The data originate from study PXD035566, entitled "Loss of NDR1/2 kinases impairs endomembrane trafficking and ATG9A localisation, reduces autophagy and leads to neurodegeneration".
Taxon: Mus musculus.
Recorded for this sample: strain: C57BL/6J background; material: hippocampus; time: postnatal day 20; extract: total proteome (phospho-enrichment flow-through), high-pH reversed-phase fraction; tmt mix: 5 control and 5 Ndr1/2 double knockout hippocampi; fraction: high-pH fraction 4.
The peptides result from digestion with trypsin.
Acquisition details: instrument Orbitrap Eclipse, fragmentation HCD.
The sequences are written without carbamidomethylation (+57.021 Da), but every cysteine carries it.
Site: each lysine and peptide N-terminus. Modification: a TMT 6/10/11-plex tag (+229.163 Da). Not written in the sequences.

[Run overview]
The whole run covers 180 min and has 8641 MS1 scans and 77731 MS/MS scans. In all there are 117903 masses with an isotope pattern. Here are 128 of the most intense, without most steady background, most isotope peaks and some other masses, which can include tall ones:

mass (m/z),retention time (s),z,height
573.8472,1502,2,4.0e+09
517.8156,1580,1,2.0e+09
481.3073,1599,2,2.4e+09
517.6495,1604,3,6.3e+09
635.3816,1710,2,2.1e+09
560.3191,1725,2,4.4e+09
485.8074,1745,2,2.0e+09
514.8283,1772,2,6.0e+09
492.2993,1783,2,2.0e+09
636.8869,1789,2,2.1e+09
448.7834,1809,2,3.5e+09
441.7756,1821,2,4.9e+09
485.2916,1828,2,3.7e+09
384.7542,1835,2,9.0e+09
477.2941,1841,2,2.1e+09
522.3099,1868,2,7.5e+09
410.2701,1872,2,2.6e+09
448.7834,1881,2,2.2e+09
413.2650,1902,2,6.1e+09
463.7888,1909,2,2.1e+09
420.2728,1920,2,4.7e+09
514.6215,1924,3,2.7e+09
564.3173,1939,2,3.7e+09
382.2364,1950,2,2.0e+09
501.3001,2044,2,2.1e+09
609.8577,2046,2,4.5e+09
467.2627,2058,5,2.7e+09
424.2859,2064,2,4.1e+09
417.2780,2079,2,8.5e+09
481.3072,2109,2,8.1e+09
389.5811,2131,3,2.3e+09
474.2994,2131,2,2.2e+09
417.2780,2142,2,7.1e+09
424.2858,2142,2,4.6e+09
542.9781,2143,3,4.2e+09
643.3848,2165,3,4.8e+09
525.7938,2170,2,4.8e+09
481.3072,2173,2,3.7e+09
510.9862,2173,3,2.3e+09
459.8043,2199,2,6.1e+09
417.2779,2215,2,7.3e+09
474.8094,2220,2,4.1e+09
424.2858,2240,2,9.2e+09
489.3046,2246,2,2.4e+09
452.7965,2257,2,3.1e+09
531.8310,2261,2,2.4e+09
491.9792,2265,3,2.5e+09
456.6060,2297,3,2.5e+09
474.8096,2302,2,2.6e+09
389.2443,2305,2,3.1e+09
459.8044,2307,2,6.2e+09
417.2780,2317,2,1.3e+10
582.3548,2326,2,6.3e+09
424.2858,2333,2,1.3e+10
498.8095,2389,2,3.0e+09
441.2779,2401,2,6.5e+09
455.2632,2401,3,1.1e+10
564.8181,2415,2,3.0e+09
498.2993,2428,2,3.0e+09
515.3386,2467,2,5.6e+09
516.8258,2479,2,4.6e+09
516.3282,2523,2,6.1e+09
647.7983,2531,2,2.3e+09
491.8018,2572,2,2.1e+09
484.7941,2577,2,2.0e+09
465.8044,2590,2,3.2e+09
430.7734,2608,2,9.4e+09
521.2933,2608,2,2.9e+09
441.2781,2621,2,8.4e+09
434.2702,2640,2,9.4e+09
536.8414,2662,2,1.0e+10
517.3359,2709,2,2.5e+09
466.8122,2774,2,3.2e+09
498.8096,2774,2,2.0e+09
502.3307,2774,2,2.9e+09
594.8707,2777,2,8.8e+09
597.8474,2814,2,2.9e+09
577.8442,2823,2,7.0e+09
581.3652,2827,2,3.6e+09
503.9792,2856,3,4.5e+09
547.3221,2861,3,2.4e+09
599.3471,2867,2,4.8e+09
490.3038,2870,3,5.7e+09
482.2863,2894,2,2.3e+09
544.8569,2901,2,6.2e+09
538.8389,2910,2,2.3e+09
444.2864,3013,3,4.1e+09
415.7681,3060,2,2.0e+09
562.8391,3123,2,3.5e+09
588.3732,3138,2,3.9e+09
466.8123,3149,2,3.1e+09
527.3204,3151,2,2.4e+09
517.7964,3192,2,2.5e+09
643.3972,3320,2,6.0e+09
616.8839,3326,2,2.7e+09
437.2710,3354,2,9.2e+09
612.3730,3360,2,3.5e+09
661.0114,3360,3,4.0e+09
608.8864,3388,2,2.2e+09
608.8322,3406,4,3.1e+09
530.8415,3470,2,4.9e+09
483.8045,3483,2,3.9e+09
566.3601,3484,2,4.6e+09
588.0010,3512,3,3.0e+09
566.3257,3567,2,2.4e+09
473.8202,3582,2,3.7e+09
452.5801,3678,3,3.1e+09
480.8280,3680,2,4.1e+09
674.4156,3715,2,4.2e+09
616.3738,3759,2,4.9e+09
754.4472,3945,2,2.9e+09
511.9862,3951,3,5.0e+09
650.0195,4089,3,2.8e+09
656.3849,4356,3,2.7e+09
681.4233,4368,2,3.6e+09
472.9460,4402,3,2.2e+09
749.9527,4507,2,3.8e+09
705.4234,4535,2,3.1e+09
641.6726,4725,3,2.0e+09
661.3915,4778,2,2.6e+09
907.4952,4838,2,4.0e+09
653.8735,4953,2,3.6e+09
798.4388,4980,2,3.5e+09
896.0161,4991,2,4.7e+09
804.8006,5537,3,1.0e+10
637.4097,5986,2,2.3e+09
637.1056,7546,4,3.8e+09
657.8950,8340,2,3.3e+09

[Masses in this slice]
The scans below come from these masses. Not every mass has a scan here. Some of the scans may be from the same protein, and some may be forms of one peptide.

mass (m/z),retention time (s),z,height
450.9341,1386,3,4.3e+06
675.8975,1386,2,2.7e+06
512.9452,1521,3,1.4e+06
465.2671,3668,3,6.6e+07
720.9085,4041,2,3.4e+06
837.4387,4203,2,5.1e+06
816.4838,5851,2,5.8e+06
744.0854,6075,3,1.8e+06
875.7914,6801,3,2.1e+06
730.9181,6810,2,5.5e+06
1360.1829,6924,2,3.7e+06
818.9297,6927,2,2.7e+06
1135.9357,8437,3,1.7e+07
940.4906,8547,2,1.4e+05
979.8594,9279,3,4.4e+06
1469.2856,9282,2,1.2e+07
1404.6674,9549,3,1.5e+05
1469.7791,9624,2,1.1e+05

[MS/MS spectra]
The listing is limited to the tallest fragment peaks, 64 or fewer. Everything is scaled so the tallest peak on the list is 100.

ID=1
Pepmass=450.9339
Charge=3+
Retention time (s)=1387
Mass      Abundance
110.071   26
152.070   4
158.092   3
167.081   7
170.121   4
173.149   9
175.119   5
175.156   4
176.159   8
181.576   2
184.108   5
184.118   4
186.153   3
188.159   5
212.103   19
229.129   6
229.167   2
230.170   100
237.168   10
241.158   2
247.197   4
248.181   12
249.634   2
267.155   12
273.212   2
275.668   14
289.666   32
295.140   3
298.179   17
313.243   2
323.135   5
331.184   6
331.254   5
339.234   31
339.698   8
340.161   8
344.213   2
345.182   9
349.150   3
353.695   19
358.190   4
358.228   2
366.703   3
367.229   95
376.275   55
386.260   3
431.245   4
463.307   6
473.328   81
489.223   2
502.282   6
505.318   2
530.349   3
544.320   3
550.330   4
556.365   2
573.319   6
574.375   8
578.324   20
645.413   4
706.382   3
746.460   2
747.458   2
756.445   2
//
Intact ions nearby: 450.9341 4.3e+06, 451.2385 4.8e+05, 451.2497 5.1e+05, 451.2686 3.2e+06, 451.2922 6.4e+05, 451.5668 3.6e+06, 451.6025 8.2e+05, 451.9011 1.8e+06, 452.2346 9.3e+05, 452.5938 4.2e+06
Peaks accounted for:
376.275,y1
473.328,y2
237.168,y2²⁺
574.375,y3
645.413,y4
367.229,b1
184.118,b1²⁺
578.324,b3
289.666,b3²⁺
706.382,b4
353.695,b4²⁺
556.365,y3-H2O
756.445,y5-NH3
345.182,b4-NH3²⁺
339.234,a1
550.330,a3
184.108,internal PN-CO
212.103,internal PN
340.161,internal PNQ
110.071,immonium H
230.170,tag ion
Rank 1: HPNQATPK [high]
From: Enhancer of mRNA-decapping protein 3 (Edc3, Q8K2D3)

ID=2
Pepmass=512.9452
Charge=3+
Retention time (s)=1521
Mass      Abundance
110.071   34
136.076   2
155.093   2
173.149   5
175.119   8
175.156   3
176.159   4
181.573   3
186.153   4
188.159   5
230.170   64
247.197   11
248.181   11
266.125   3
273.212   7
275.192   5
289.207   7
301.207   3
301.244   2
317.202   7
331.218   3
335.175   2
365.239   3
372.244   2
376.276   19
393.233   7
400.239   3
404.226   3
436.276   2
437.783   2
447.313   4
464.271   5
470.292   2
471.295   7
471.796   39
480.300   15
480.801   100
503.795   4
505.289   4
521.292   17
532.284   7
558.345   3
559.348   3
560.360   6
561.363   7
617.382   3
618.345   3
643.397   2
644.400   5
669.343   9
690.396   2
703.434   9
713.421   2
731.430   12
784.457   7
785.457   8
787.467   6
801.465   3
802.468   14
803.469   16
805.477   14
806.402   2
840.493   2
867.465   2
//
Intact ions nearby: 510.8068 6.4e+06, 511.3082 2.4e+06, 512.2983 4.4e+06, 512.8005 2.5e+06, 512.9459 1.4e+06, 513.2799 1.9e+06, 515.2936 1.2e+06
Peaks accounted for:
175.119,y1
404.226,y3
532.284,y4
669.343,y5
335.175,y5²⁺
806.402,y6
393.233,b1
464.271,b2
521.292,b3
618.345,b4
731.430,b5
713.421,b5-H2O
365.239,a1
436.276,a2
703.434,a5
110.071,immonium H
136.076,immonium Y
230.170,tag ion
Rank 1: YAGPLHHQTQR [high]
From: ELAV-like protein 3 (Elavl3, Q60900)

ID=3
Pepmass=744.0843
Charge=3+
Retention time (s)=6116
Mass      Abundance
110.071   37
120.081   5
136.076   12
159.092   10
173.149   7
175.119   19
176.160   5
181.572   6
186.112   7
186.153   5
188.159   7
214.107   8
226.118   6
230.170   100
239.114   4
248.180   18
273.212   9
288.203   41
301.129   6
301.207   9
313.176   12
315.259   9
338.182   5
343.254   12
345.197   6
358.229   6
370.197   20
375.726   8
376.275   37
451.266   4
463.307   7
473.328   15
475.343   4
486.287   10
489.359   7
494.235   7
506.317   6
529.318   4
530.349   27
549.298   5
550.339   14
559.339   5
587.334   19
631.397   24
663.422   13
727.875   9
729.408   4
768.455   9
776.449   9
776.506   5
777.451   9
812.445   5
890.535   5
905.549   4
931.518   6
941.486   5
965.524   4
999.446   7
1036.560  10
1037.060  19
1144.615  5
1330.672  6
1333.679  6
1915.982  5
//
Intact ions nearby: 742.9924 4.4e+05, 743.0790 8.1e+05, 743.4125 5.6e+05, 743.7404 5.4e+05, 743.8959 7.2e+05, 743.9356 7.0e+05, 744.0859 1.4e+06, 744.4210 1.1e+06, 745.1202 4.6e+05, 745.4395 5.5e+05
Peaks accounted for:
376.275,y1
463.307,y2
550.339,y3
663.422,y4
776.506,y5
905.549,y6
965.524,y15²⁺
301.207,b1
358.229,b2
486.287,b3
587.334,b4
812.445,b6
941.486,b7
549.298,b8²⁺
727.875,b11²⁺
273.212,a1
559.339,a4
230.170,tag ion
Rank 1: AGQTPQERVEEILSSK [high]
From: Fatty acyl-CoA reductase 1 (Far1, Q922J9)

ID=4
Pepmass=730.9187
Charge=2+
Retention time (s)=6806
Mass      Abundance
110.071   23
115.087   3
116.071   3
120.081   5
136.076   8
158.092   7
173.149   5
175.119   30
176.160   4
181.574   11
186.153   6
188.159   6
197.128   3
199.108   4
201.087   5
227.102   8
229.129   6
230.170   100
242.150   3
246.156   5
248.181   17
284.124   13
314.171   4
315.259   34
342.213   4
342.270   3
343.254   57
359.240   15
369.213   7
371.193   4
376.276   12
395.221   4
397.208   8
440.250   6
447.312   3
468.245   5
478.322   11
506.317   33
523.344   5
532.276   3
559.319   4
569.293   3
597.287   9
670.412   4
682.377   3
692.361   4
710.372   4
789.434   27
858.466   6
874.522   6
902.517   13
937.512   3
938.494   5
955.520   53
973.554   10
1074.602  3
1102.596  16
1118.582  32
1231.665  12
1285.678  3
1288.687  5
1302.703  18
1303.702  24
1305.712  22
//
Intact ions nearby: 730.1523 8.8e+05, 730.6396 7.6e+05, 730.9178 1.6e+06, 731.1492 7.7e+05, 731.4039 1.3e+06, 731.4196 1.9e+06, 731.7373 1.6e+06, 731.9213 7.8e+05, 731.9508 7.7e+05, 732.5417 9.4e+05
Peaks accounted for:
175.119,y1
246.156,y2
359.240,y3
559.319,y5
858.466,y8
955.520,y9
1118.582,y10
343.254,b1
506.317,b2
789.434,b5
902.517,b6
973.554,b7
1102.596,b8
158.092,y1-NH3
229.129,y2-NH3
342.213,y3-NH3
937.512,y9-H2O
938.494,y9-NH3
315.259,a1
478.322,a2
874.522,a6
1074.602,a8
199.108,internal PE-CO
201.087,internal AQ(deam)
227.102,internal PE
242.150,internal GLA
284.124,internal PEG
314.171,internal LAQ(deam)
371.193,internal EGLA
397.208,internal PEGL
468.245,internal PEGLA
597.287,internal PEGLAQ(deam)
136.076,immonium Y
230.170,tag ion
Rank 1: LYPEGLAQ(deam)LAR [high]
From: V-type proton ATPase subunit d 1 (Atp6v0d1, P51863)

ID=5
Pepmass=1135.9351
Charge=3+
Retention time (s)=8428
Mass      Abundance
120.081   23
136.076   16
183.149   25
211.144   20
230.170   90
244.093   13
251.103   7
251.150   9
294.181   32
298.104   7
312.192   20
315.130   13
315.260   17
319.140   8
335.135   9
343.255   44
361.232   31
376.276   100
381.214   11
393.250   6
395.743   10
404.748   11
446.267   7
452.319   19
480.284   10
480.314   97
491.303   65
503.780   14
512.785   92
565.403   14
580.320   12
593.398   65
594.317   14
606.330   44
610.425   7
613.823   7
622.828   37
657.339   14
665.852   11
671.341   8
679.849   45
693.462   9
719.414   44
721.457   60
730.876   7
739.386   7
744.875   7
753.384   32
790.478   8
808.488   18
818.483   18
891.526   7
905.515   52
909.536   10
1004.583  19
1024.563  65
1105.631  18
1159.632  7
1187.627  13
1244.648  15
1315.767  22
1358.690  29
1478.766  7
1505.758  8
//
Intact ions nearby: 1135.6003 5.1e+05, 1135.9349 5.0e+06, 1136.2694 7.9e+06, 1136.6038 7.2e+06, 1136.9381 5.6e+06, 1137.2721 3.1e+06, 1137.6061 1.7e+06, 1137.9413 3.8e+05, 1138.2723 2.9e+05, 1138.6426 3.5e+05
Peaks accounted for:
376.276,y1
491.303,y2
606.330,y3
719.414,y4
818.483,y5
905.515,y6
1004.583,y7
1105.631,y8
1315.767,y10
343.255,b1
480.314,b2
593.398,b3
721.457,b4
361.232,b4²⁺
808.488,b5
404.748,b5²⁺
909.536,b6
1024.563,b7
512.785,b7²⁺
1187.627,b8
594.317,b8²⁺
1244.648,b9
622.828,b9²⁺
1358.690,b10
679.849,b10²⁺
1505.758,b11
753.384,b11²⁺
790.478,b5-H2O
395.743,b5-H2O²⁺
891.526,b6-H2O
446.267,b6-H2O²⁺
503.780,b7-H2O²⁺
613.823,b9-H2O²⁺
671.341,b10-NH3²⁺
744.875,b11-NH3²⁺
315.260,a1
452.319,a2
565.403,a3
693.462,a4
1159.632,a8
183.149,internal PL-CO
211.144,internal PL
244.093,internal NE
251.150,internal HL
294.181,internal PLT-H2O
312.192,internal PLT
315.130,internal ANE
319.140,internal GNF
335.135,internal YGN
120.081,immonium F
136.076,immonium Y
230.170,tag ion
Rank 1: LHLQSTDYGNFLANEASPLTVSVIDDK [high]
From: V-type proton ATPase subunit d 1 (Atp6v0d1, P51863)

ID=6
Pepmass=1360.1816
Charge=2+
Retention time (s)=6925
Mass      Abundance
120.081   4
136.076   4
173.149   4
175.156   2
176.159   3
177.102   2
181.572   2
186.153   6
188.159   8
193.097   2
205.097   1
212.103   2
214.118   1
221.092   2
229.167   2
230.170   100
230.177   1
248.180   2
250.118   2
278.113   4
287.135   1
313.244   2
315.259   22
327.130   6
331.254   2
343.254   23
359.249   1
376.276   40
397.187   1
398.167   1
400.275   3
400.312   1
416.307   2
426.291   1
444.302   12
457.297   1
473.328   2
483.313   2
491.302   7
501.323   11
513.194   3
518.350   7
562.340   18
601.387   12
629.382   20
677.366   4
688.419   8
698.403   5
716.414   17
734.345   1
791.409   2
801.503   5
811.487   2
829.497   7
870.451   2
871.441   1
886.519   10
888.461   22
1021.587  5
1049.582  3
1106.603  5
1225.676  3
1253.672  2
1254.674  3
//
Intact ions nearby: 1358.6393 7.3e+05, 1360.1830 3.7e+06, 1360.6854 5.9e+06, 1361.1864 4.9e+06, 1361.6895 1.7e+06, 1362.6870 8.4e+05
Peaks accounted for:
376.276,y1
491.302,y2
562.340,y3
677.366,y4
791.409,y5
888.461,y6
343.254,b1
444.302,b2
501.323,b3
629.382,b4
716.414,b5
829.497,b6
886.519,b7
1049.582,b8
1106.603,b9
1253.672,b10
359.249,y1-NH3
870.451,y6-H2O
871.441,y6-NH3
426.291,b2-H2O
483.313,b3-H2O
698.403,b5-H2O
811.487,b6-H2O
315.259,a1
416.307,a2
473.328,a3
601.387,a4
688.419,a5
801.503,a6
1021.587,a8
1225.676,a10
177.102,internal GF-CO
193.097,internal GY-CO
205.097,internal GF
212.103,internal PN
214.118,internal VN
221.092,internal GY
250.118,internal NY-CO
278.113,internal NY
287.135,internal TGQ
327.130,internal DPN
398.167,internal PNDA
513.194,internal PNDAD
120.081,immonium F
136.076,immonium Y
230.170,tag ion
1254.674,b10 13C
Rank 1: ITGQSLGYGFVNYSDPNDADK [high]
From: ELAV-like protein 3 (Elavl3, Q60900)

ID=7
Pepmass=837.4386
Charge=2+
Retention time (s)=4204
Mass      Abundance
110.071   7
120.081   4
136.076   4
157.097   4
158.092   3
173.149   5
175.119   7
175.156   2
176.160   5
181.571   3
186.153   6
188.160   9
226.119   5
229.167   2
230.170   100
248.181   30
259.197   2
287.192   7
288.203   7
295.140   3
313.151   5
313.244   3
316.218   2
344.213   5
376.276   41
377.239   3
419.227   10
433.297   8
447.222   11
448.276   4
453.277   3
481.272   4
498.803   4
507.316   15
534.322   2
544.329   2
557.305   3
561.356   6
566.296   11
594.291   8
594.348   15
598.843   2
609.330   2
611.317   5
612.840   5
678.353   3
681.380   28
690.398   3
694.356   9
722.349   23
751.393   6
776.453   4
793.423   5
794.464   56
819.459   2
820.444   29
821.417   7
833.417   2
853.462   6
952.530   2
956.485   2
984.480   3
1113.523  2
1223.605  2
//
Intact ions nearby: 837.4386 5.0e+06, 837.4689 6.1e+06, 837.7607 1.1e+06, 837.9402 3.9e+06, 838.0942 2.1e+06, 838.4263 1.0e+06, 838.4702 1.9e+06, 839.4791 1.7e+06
Peaks accounted for:
376.276,y1
433.297,y2
561.356,y3
690.398,y4
853.462,y5
952.530,y6
287.192,b1
447.222,b2
594.291,b3
722.349,b4
821.417,b5
984.480,b6
1113.523,b7
544.329,y3-NH3
259.197,a1
419.227,a2
566.296,a3
694.356,a4
793.423,a5
956.485,a6
120.081,immonium F
136.076,immonium Y
230.170,tag ion
Rank 1: GCFQVYEQGK [high]
From: Activin receptor type-1 (Acvr1, P37172)

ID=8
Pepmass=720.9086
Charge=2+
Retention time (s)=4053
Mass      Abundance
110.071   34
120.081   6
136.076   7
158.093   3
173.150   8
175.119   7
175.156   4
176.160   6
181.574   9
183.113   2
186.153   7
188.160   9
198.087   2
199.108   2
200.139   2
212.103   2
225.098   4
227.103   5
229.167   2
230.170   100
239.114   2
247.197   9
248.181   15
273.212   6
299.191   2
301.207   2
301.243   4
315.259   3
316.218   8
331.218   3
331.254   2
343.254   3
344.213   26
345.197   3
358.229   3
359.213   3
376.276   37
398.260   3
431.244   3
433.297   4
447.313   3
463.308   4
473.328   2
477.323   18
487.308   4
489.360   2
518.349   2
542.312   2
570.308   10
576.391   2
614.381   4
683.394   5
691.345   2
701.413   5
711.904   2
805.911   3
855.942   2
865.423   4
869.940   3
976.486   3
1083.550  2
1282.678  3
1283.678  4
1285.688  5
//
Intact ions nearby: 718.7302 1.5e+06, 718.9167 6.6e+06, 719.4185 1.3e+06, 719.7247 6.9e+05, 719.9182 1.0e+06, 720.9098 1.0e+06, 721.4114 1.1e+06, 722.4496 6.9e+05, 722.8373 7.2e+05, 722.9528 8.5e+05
Peaks accounted for:
376.276,y1
463.308,y2
576.391,y3
344.213,b1
431.244,b2
865.423,b6
316.218,a1
711.904,precursor-H2O²⁺
120.081,immonium F
230.170,tag ion
Rank 1: NSFGTELSK [high]
From: V-type proton ATPase subunit d 1 (Atp6v0d1, P51863) (or a close relative)

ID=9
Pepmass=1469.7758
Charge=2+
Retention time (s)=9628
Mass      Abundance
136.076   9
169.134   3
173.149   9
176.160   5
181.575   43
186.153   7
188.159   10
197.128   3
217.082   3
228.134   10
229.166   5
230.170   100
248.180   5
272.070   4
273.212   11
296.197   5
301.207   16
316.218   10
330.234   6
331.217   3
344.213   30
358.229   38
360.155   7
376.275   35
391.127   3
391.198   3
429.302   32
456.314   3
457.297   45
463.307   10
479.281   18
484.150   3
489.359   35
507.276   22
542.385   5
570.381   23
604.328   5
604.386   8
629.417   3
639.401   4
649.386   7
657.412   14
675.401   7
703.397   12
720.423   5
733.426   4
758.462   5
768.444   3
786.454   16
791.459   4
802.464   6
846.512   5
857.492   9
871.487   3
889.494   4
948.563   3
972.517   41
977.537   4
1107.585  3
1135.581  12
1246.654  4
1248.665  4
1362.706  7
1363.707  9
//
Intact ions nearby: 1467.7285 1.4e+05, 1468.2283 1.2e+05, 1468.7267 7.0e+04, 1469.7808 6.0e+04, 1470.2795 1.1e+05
Peaks accounted for:
376.275,y1
489.359,y2
604.386,y3
733.426,y4
846.512,y5
301.207,b1
358.229,b2
457.297,b3
570.381,b4
657.412,b5
786.454,b6
857.492,b7
972.517,b8
1135.581,b9
1248.665,b10
1362.706,b11
639.401,b5-H2O
768.444,b6-H2O
273.212,a1
330.234,a2
429.302,a3
542.385,a4
629.417,a5
758.462,a6
1107.585,a9
217.082,internal SQ(deam)
228.134,internal LN
391.127,internal CET
391.198,internal YLN
136.076,immonium Y
230.170,tag ion
1363.707,b11 13C
Rank 1: AGVLSQ(deam)ADYLNLVQCETLEDLK [high]
From: V-type proton ATPase subunit d 1 (Atp6v0d1, P51863)

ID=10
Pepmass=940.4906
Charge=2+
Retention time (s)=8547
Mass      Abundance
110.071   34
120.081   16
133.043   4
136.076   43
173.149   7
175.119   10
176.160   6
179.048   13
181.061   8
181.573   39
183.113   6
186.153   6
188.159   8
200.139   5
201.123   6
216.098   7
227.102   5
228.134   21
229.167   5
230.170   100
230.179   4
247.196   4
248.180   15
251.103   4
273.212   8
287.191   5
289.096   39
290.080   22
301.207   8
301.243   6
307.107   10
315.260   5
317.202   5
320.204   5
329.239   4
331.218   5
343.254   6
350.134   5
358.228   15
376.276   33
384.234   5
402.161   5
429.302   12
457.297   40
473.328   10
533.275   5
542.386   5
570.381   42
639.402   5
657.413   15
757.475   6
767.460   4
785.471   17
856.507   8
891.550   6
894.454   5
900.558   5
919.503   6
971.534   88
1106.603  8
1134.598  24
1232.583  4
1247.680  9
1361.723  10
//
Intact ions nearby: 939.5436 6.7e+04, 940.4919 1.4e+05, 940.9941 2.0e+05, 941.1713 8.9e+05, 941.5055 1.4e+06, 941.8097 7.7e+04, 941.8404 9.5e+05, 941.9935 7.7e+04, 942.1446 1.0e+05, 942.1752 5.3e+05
Against scan 9, this peptide measures about 1058.57 Da lighter. Shared peaks include that scan's b1, b2, b3, b4 and b5.
Peaks accounted for:
179.048,y1
307.107,y2
301.207,b1
358.228,b2
457.297,b3
570.381,b4
657.413,b5
785.471,b6
856.507,b7
971.534,b8
1134.598,b9
1247.680,b10
1361.723,b11
289.096,y2-H2O
290.080,y2-NH3
639.402,b5-H2O
767.460,b6-H2O
273.212,a1
429.302,a3
542.386,a4
757.475,a6
1106.603,a9
183.113,internal LS-H2O
200.139,internal LN-CO
201.123,internal LS
216.098,internal SQ
228.134,internal LN
350.134,internal ADY
402.161,internal SQAD
133.043,immonium C(cam)
136.076,immonium Y
230.170,tag ion
Rank 1: AGVLSQADYLNLVQC [high]
From: V-type proton ATPase subunit d 1 (Atp6v0d1, P51863)

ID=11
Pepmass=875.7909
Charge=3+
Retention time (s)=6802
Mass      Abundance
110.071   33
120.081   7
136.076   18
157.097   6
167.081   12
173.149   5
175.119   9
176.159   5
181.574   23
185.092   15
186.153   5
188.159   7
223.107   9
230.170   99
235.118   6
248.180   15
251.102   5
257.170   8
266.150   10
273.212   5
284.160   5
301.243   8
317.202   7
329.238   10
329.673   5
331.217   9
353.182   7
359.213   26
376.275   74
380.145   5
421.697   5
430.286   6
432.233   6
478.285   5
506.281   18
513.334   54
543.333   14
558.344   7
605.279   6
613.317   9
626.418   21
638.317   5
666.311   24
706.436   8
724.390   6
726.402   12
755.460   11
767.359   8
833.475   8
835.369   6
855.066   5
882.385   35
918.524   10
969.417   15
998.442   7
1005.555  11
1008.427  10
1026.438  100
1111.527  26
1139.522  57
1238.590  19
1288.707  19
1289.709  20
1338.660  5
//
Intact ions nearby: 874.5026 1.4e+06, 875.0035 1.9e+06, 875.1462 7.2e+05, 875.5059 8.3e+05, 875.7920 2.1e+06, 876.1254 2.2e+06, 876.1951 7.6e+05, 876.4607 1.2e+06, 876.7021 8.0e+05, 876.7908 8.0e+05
Peaks accounted for:
376.275,y1
513.334,y2
257.170,y2²⁺
626.418,y3
755.460,y4
918.524,y5
1005.555,y6
1288.707,y9
359.213,b1
506.281,b2
666.311,b3
767.359,b4
882.385,b5
969.417,b6
1026.438,b7
1139.522,b8
1238.590,b9
1008.427,b7-H2O
331.217,a1
478.285,a2
638.317,a3
998.442,a7
1111.527,a8
157.097,internal PS-CO
167.081,internal PS-H2O
185.092,internal PS
223.107,internal SY-CO
251.102,internal SY
266.150,internal VPS-H2O
284.160,internal VPS
380.145,internal SYE
110.071,immonium H
120.081,immonium F
136.076,immonium Y
230.170,tag ion
1289.709,y9 13C
Rank 1: EFCTDSGLVVPSVSYELHK [high]
From: Enhancer of mRNA-decapping protein 3 (Edc3, Q8K2D3)

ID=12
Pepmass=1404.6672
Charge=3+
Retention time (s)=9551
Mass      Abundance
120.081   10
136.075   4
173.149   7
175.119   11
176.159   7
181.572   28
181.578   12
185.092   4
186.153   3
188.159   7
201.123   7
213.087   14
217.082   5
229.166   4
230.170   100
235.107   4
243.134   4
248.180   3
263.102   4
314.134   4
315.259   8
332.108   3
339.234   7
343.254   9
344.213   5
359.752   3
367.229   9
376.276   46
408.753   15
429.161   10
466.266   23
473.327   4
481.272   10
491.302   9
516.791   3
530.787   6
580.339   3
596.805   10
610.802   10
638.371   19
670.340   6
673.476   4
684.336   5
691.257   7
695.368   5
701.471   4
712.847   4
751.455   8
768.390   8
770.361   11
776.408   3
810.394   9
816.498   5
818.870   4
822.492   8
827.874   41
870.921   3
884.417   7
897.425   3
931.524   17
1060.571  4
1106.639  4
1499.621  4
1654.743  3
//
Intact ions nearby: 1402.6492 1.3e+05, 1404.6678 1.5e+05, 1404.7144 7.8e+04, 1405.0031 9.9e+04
Peaks accounted for:
376.276,y1
491.302,y2
638.371,y3
751.455,y4
822.492,y5
1106.639,y8
344.213,b1
701.471,b2
816.498,b3
408.753,b3²⁺
931.524,b4
466.266,b4²⁺
1060.571,b5
530.787,b5²⁺
610.802,b6²⁺
684.336,b7²⁺
712.847,b8²⁺
770.361,b9²⁺
1654.743,b10
827.874,b10²⁺
884.417,b11²⁺
367.229,y4-H2O²⁺
818.870,b10-H2O²⁺
673.476,a2
185.092,internal PD-CO
213.087,internal PD
217.082,internal DT
235.107,internal DF-CO
243.134,internal IE
263.102,internal DF
314.134,internal PDT
332.108,internal DTD
429.161,internal PDTD
691.257,internal PDTDFD
120.081,immonium F
230.170,tag ion
Rank 1: NKDDECFGDDIEELPDTDFDFEGNLALFDK isolated at M+1 [high]
From: Enhancer of mRNA-decapping protein 3 (Edc3, Q8K2D3)

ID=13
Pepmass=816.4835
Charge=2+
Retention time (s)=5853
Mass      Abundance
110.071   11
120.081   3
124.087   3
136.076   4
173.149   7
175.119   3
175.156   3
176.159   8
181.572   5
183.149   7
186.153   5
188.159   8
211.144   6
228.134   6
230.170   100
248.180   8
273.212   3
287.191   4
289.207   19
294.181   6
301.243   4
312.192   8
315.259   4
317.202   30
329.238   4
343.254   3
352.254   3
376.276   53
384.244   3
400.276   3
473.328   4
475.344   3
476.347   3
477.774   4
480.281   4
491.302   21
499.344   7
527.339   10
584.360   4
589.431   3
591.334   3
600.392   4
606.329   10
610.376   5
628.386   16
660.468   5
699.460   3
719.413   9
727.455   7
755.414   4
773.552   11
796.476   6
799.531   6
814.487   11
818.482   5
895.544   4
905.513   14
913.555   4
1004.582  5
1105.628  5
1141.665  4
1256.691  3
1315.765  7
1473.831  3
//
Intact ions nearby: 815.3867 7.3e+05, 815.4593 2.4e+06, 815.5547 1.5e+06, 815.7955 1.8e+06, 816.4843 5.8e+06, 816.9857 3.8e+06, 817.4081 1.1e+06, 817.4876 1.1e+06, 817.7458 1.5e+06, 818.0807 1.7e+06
Against scan 5, the neutral mass is about 1773.83 Da lighter. Shared peaks include that scan's y2, y3, y4, y5, y6, y7, y8 and y10.
Peaks accounted for:
376.276,y1
491.302,y2
606.329,y3
719.413,y4
818.482,y5
905.513,y6
1004.582,y7
1105.628,y8
1315.765,y10
317.202,b1
527.339,b3
628.386,b4
727.455,b5
814.487,b6
913.555,b7
1141.665,b9
1256.691,b10
610.376,b4-H2O
796.476,b6-H2O
895.544,b7-H2O
289.207,a1
499.344,a3
600.392,a4
699.460,a5
183.149,internal PL-CO
211.144,internal PL
294.181,internal PLT-H2O
312.192,internal PLT
230.170,tag ion
Rank 1: SPLTVSVIDDK [high]
From: V-type proton ATPase subunit d 1 (Atp6v0d1, P51863)

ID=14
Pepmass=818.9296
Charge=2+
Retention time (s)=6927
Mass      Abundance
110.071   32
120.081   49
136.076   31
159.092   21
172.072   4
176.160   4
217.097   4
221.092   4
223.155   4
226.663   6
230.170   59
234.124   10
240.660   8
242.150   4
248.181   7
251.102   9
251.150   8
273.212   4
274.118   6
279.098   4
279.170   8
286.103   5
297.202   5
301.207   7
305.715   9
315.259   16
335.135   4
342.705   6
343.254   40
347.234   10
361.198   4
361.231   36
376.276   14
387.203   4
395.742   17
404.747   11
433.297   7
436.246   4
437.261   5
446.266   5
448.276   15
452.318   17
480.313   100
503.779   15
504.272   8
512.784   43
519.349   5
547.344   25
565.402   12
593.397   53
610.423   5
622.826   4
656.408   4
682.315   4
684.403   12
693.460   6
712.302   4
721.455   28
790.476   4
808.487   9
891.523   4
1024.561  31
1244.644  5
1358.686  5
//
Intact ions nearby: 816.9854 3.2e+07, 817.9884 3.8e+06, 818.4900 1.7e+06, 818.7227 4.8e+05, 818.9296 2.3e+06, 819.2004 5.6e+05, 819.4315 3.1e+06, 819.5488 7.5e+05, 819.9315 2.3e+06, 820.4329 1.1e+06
Against scan 5, this peptide measures about 1768.94 Da lighter. Shared peaks include scan 5's b3, b4, b5, b7, b7²⁺, b9, b9²⁺ and b10.
Peaks accounted for:
279.170,y2
343.254,b1
480.313,b2
593.397,b3
721.455,b4
808.487,b5
1024.561,b7
512.784,b7²⁺
1244.644,b9
622.826,b9²⁺
1358.686,b10
790.476,b5-H2O
891.523,b6-H2O
446.266,b6-H2O²⁺
503.779,b7-H2O²⁺
504.272,b7-NH3²⁺
315.259,a1
452.318,a2
565.402,a3
693.460,a4
172.072,internal GN
221.092,internal YG
223.155,internal HL-CO
242.150,internal LQ
251.102,internal DY-CO
251.150,internal HL
279.098,internal DY
335.135,internal YGN
110.071,immonium H
120.081,immonium F
136.076,immonium Y
230.170,tag ion
Rank 1: LHLQSTDYGNFL [high]
From: V-type proton ATPase subunit d 1 (Atp6v0d1, P51863)

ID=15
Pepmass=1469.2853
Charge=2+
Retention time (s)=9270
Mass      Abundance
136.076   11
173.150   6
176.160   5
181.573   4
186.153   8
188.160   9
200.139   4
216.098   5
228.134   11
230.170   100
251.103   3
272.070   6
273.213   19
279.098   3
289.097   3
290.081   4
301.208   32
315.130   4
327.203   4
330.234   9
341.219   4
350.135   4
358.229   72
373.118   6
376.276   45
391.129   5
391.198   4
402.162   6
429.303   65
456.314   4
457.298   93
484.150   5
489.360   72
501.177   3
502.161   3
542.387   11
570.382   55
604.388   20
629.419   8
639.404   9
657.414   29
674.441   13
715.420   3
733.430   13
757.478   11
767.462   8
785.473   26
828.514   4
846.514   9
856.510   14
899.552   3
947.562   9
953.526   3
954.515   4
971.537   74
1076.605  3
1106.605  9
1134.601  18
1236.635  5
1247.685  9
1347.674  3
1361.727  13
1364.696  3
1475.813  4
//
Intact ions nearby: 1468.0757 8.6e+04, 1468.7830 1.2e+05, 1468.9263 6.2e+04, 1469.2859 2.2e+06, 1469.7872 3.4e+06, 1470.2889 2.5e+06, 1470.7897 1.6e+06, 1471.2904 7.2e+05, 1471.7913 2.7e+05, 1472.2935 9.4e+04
Compared with scan 9, this peptide measures about 0.98 Da lighter. The peaks in common include that scan's b3, b4, b5, y1, y2, y3, y4 and y5. Shifted by that mass: that scan's b6 to 785.473, b7 to 856.510, b8 to 971.537, b9 to 1134.601, b10 to 1247.685.
Peaks accounted for:
376.276,y1
489.360,y2
604.388,y3
733.430,y4
846.514,y5
947.562,y6
1076.605,y7
1236.635,y8
1364.696,y9
301.208,b1
358.229,b2
457.298,b3
570.382,b4
657.414,b5
785.473,b6
856.510,b7
971.537,b8
1134.601,b9
1247.685,b10
1361.727,b11
715.420,y4-H2O
1347.674,y9-NH3
639.404,b5-H2O
767.462,b6-H2O
953.526,b8-H2O
954.515,b8-NH3
273.213,a1
330.234,a2
429.303,a3
542.387,a4
629.419,a5
757.478,a6
828.514,a7
1106.605,a9
200.139,internal LN-CO
216.098,internal SQ
228.134,internal LN
251.103,internal DY-CO
272.070,internal CE-H2O
279.098,internal DY
289.097,internal QC
290.081,internal CE
315.130,internal QAD
327.203,internal NLV
341.219,internal LNL
350.135,internal ADY
373.118,internal CET-H2O
391.129,internal CET
391.198,internal YLN
402.162,internal SQAD
136.076,immonium Y
230.170,tag ion
Rank 1: AGVLSQADYLNLVQCETLEDLK [high]
From: V-type proton ATPase subunit d 1 (Atp6v0d1, P51863)

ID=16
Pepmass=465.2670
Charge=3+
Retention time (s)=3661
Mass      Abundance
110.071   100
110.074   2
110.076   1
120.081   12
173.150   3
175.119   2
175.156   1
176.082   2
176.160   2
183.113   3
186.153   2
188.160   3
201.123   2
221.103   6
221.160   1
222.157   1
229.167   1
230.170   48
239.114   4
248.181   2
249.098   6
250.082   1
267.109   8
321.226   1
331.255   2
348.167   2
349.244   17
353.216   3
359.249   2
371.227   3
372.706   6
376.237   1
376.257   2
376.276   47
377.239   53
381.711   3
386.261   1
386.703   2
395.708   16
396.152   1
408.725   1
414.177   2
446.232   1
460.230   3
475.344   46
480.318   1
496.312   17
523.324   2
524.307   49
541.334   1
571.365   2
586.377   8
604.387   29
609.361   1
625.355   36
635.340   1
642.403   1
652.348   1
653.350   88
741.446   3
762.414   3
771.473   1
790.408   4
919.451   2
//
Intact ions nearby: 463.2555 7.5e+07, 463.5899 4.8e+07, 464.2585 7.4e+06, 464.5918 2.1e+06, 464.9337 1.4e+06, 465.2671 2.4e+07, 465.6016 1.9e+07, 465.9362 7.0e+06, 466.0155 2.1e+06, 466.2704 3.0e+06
Peaks accounted for:
376.276,y1
475.344,y2
604.387,y3
741.446,y4
371.227,y4²⁺
377.239,b1
524.307,b2
653.350,b3
790.408,b4
395.708,b4²⁺
919.451,b5
460.230,b5²⁺
359.249,y1-NH3
586.377,y3-H2O
635.340,b3-H2O
386.703,b4-H2O²⁺
349.244,a1
496.312,a2
625.355,a3
762.414,a4
239.114,internal EH-CO
249.098,internal EH-H2O
267.109,internal EH
396.152,internal EHE
414.177,internal FEH
110.071,immonium H
120.081,immonium F
230.170,tag ion
Rank 1: FFEHEVK [high]
From: V-type proton ATPase subunit d 1 (Atp6v0d1, P51863)

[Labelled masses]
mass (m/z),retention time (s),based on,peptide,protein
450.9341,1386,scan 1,HPNQATPK,Edc3
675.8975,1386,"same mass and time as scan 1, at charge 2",HPNQATPK,Edc3
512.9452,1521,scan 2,YAGPLHHQTQR,Elavl3
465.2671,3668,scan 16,FFEHEVK,Atp6v0d1
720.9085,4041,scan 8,NSFGTELSK,Atp6v0d1 (or a close relative)
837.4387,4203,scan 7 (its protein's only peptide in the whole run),GCFQVYEQGK,Acvr1 (rests on one peptide)
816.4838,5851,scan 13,SPLTVSVIDDK,Atp6v0d1
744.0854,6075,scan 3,AGQTPQERVEEILSSK,Far1
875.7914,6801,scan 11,EFCTDSGLVVPSVSYELHK,Edc3
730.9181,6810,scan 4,LYPEGLAQ(deam)LAR,Atp6v0d1
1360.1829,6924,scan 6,ITGQSLGYGFVNYSDPNDADK,Elavl3
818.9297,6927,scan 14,LHLQSTDYGNFL,Atp6v0d1
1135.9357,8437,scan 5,LHLQSTDYGNFLANEASPLTVSVIDDK,Atp6v0d1
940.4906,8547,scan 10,AGVLSQADYLNLVQC,Atp6v0d1
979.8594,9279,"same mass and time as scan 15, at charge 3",AGVLSQADYLNLVQCETLEDLK,Atp6v0d1
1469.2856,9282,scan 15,AGVLSQADYLNLVQCETLEDLK,Atp6v0d1
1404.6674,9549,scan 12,NKDDECFGDDIEELPDTDFDFEGNLALFDK isolated at M+1,Edc3
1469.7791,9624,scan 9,AGVLSQ(deam)ADYLNLVQCETLEDLK,Atp6v0d1

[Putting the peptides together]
- Scans 1, 11 and 12: 3 peptides of Enhancer of mRNA-decapping protein 3 (Edc3, Q8K2D3). These scans cover residues 168-175, 186-215 and 270-288 of its 508 residues.
- Scans 2 and 6: 2 peptides of ELAV-like protein 3 (Elavl3, Q60900). These scans cover residues 75-95 and 226-236 of its 367 residues.
- Scans 4, 5, 8, 9, 10, 13, 14, 15 and 16: 8 peptides of V-type proton ATPase subunit d 1 (Atp6v0d1, P51863). These scans cover residues 25-73, 226-234, 247-257 and 294-300 of its 351 residues. 1 of the peptides could also come from a close relative.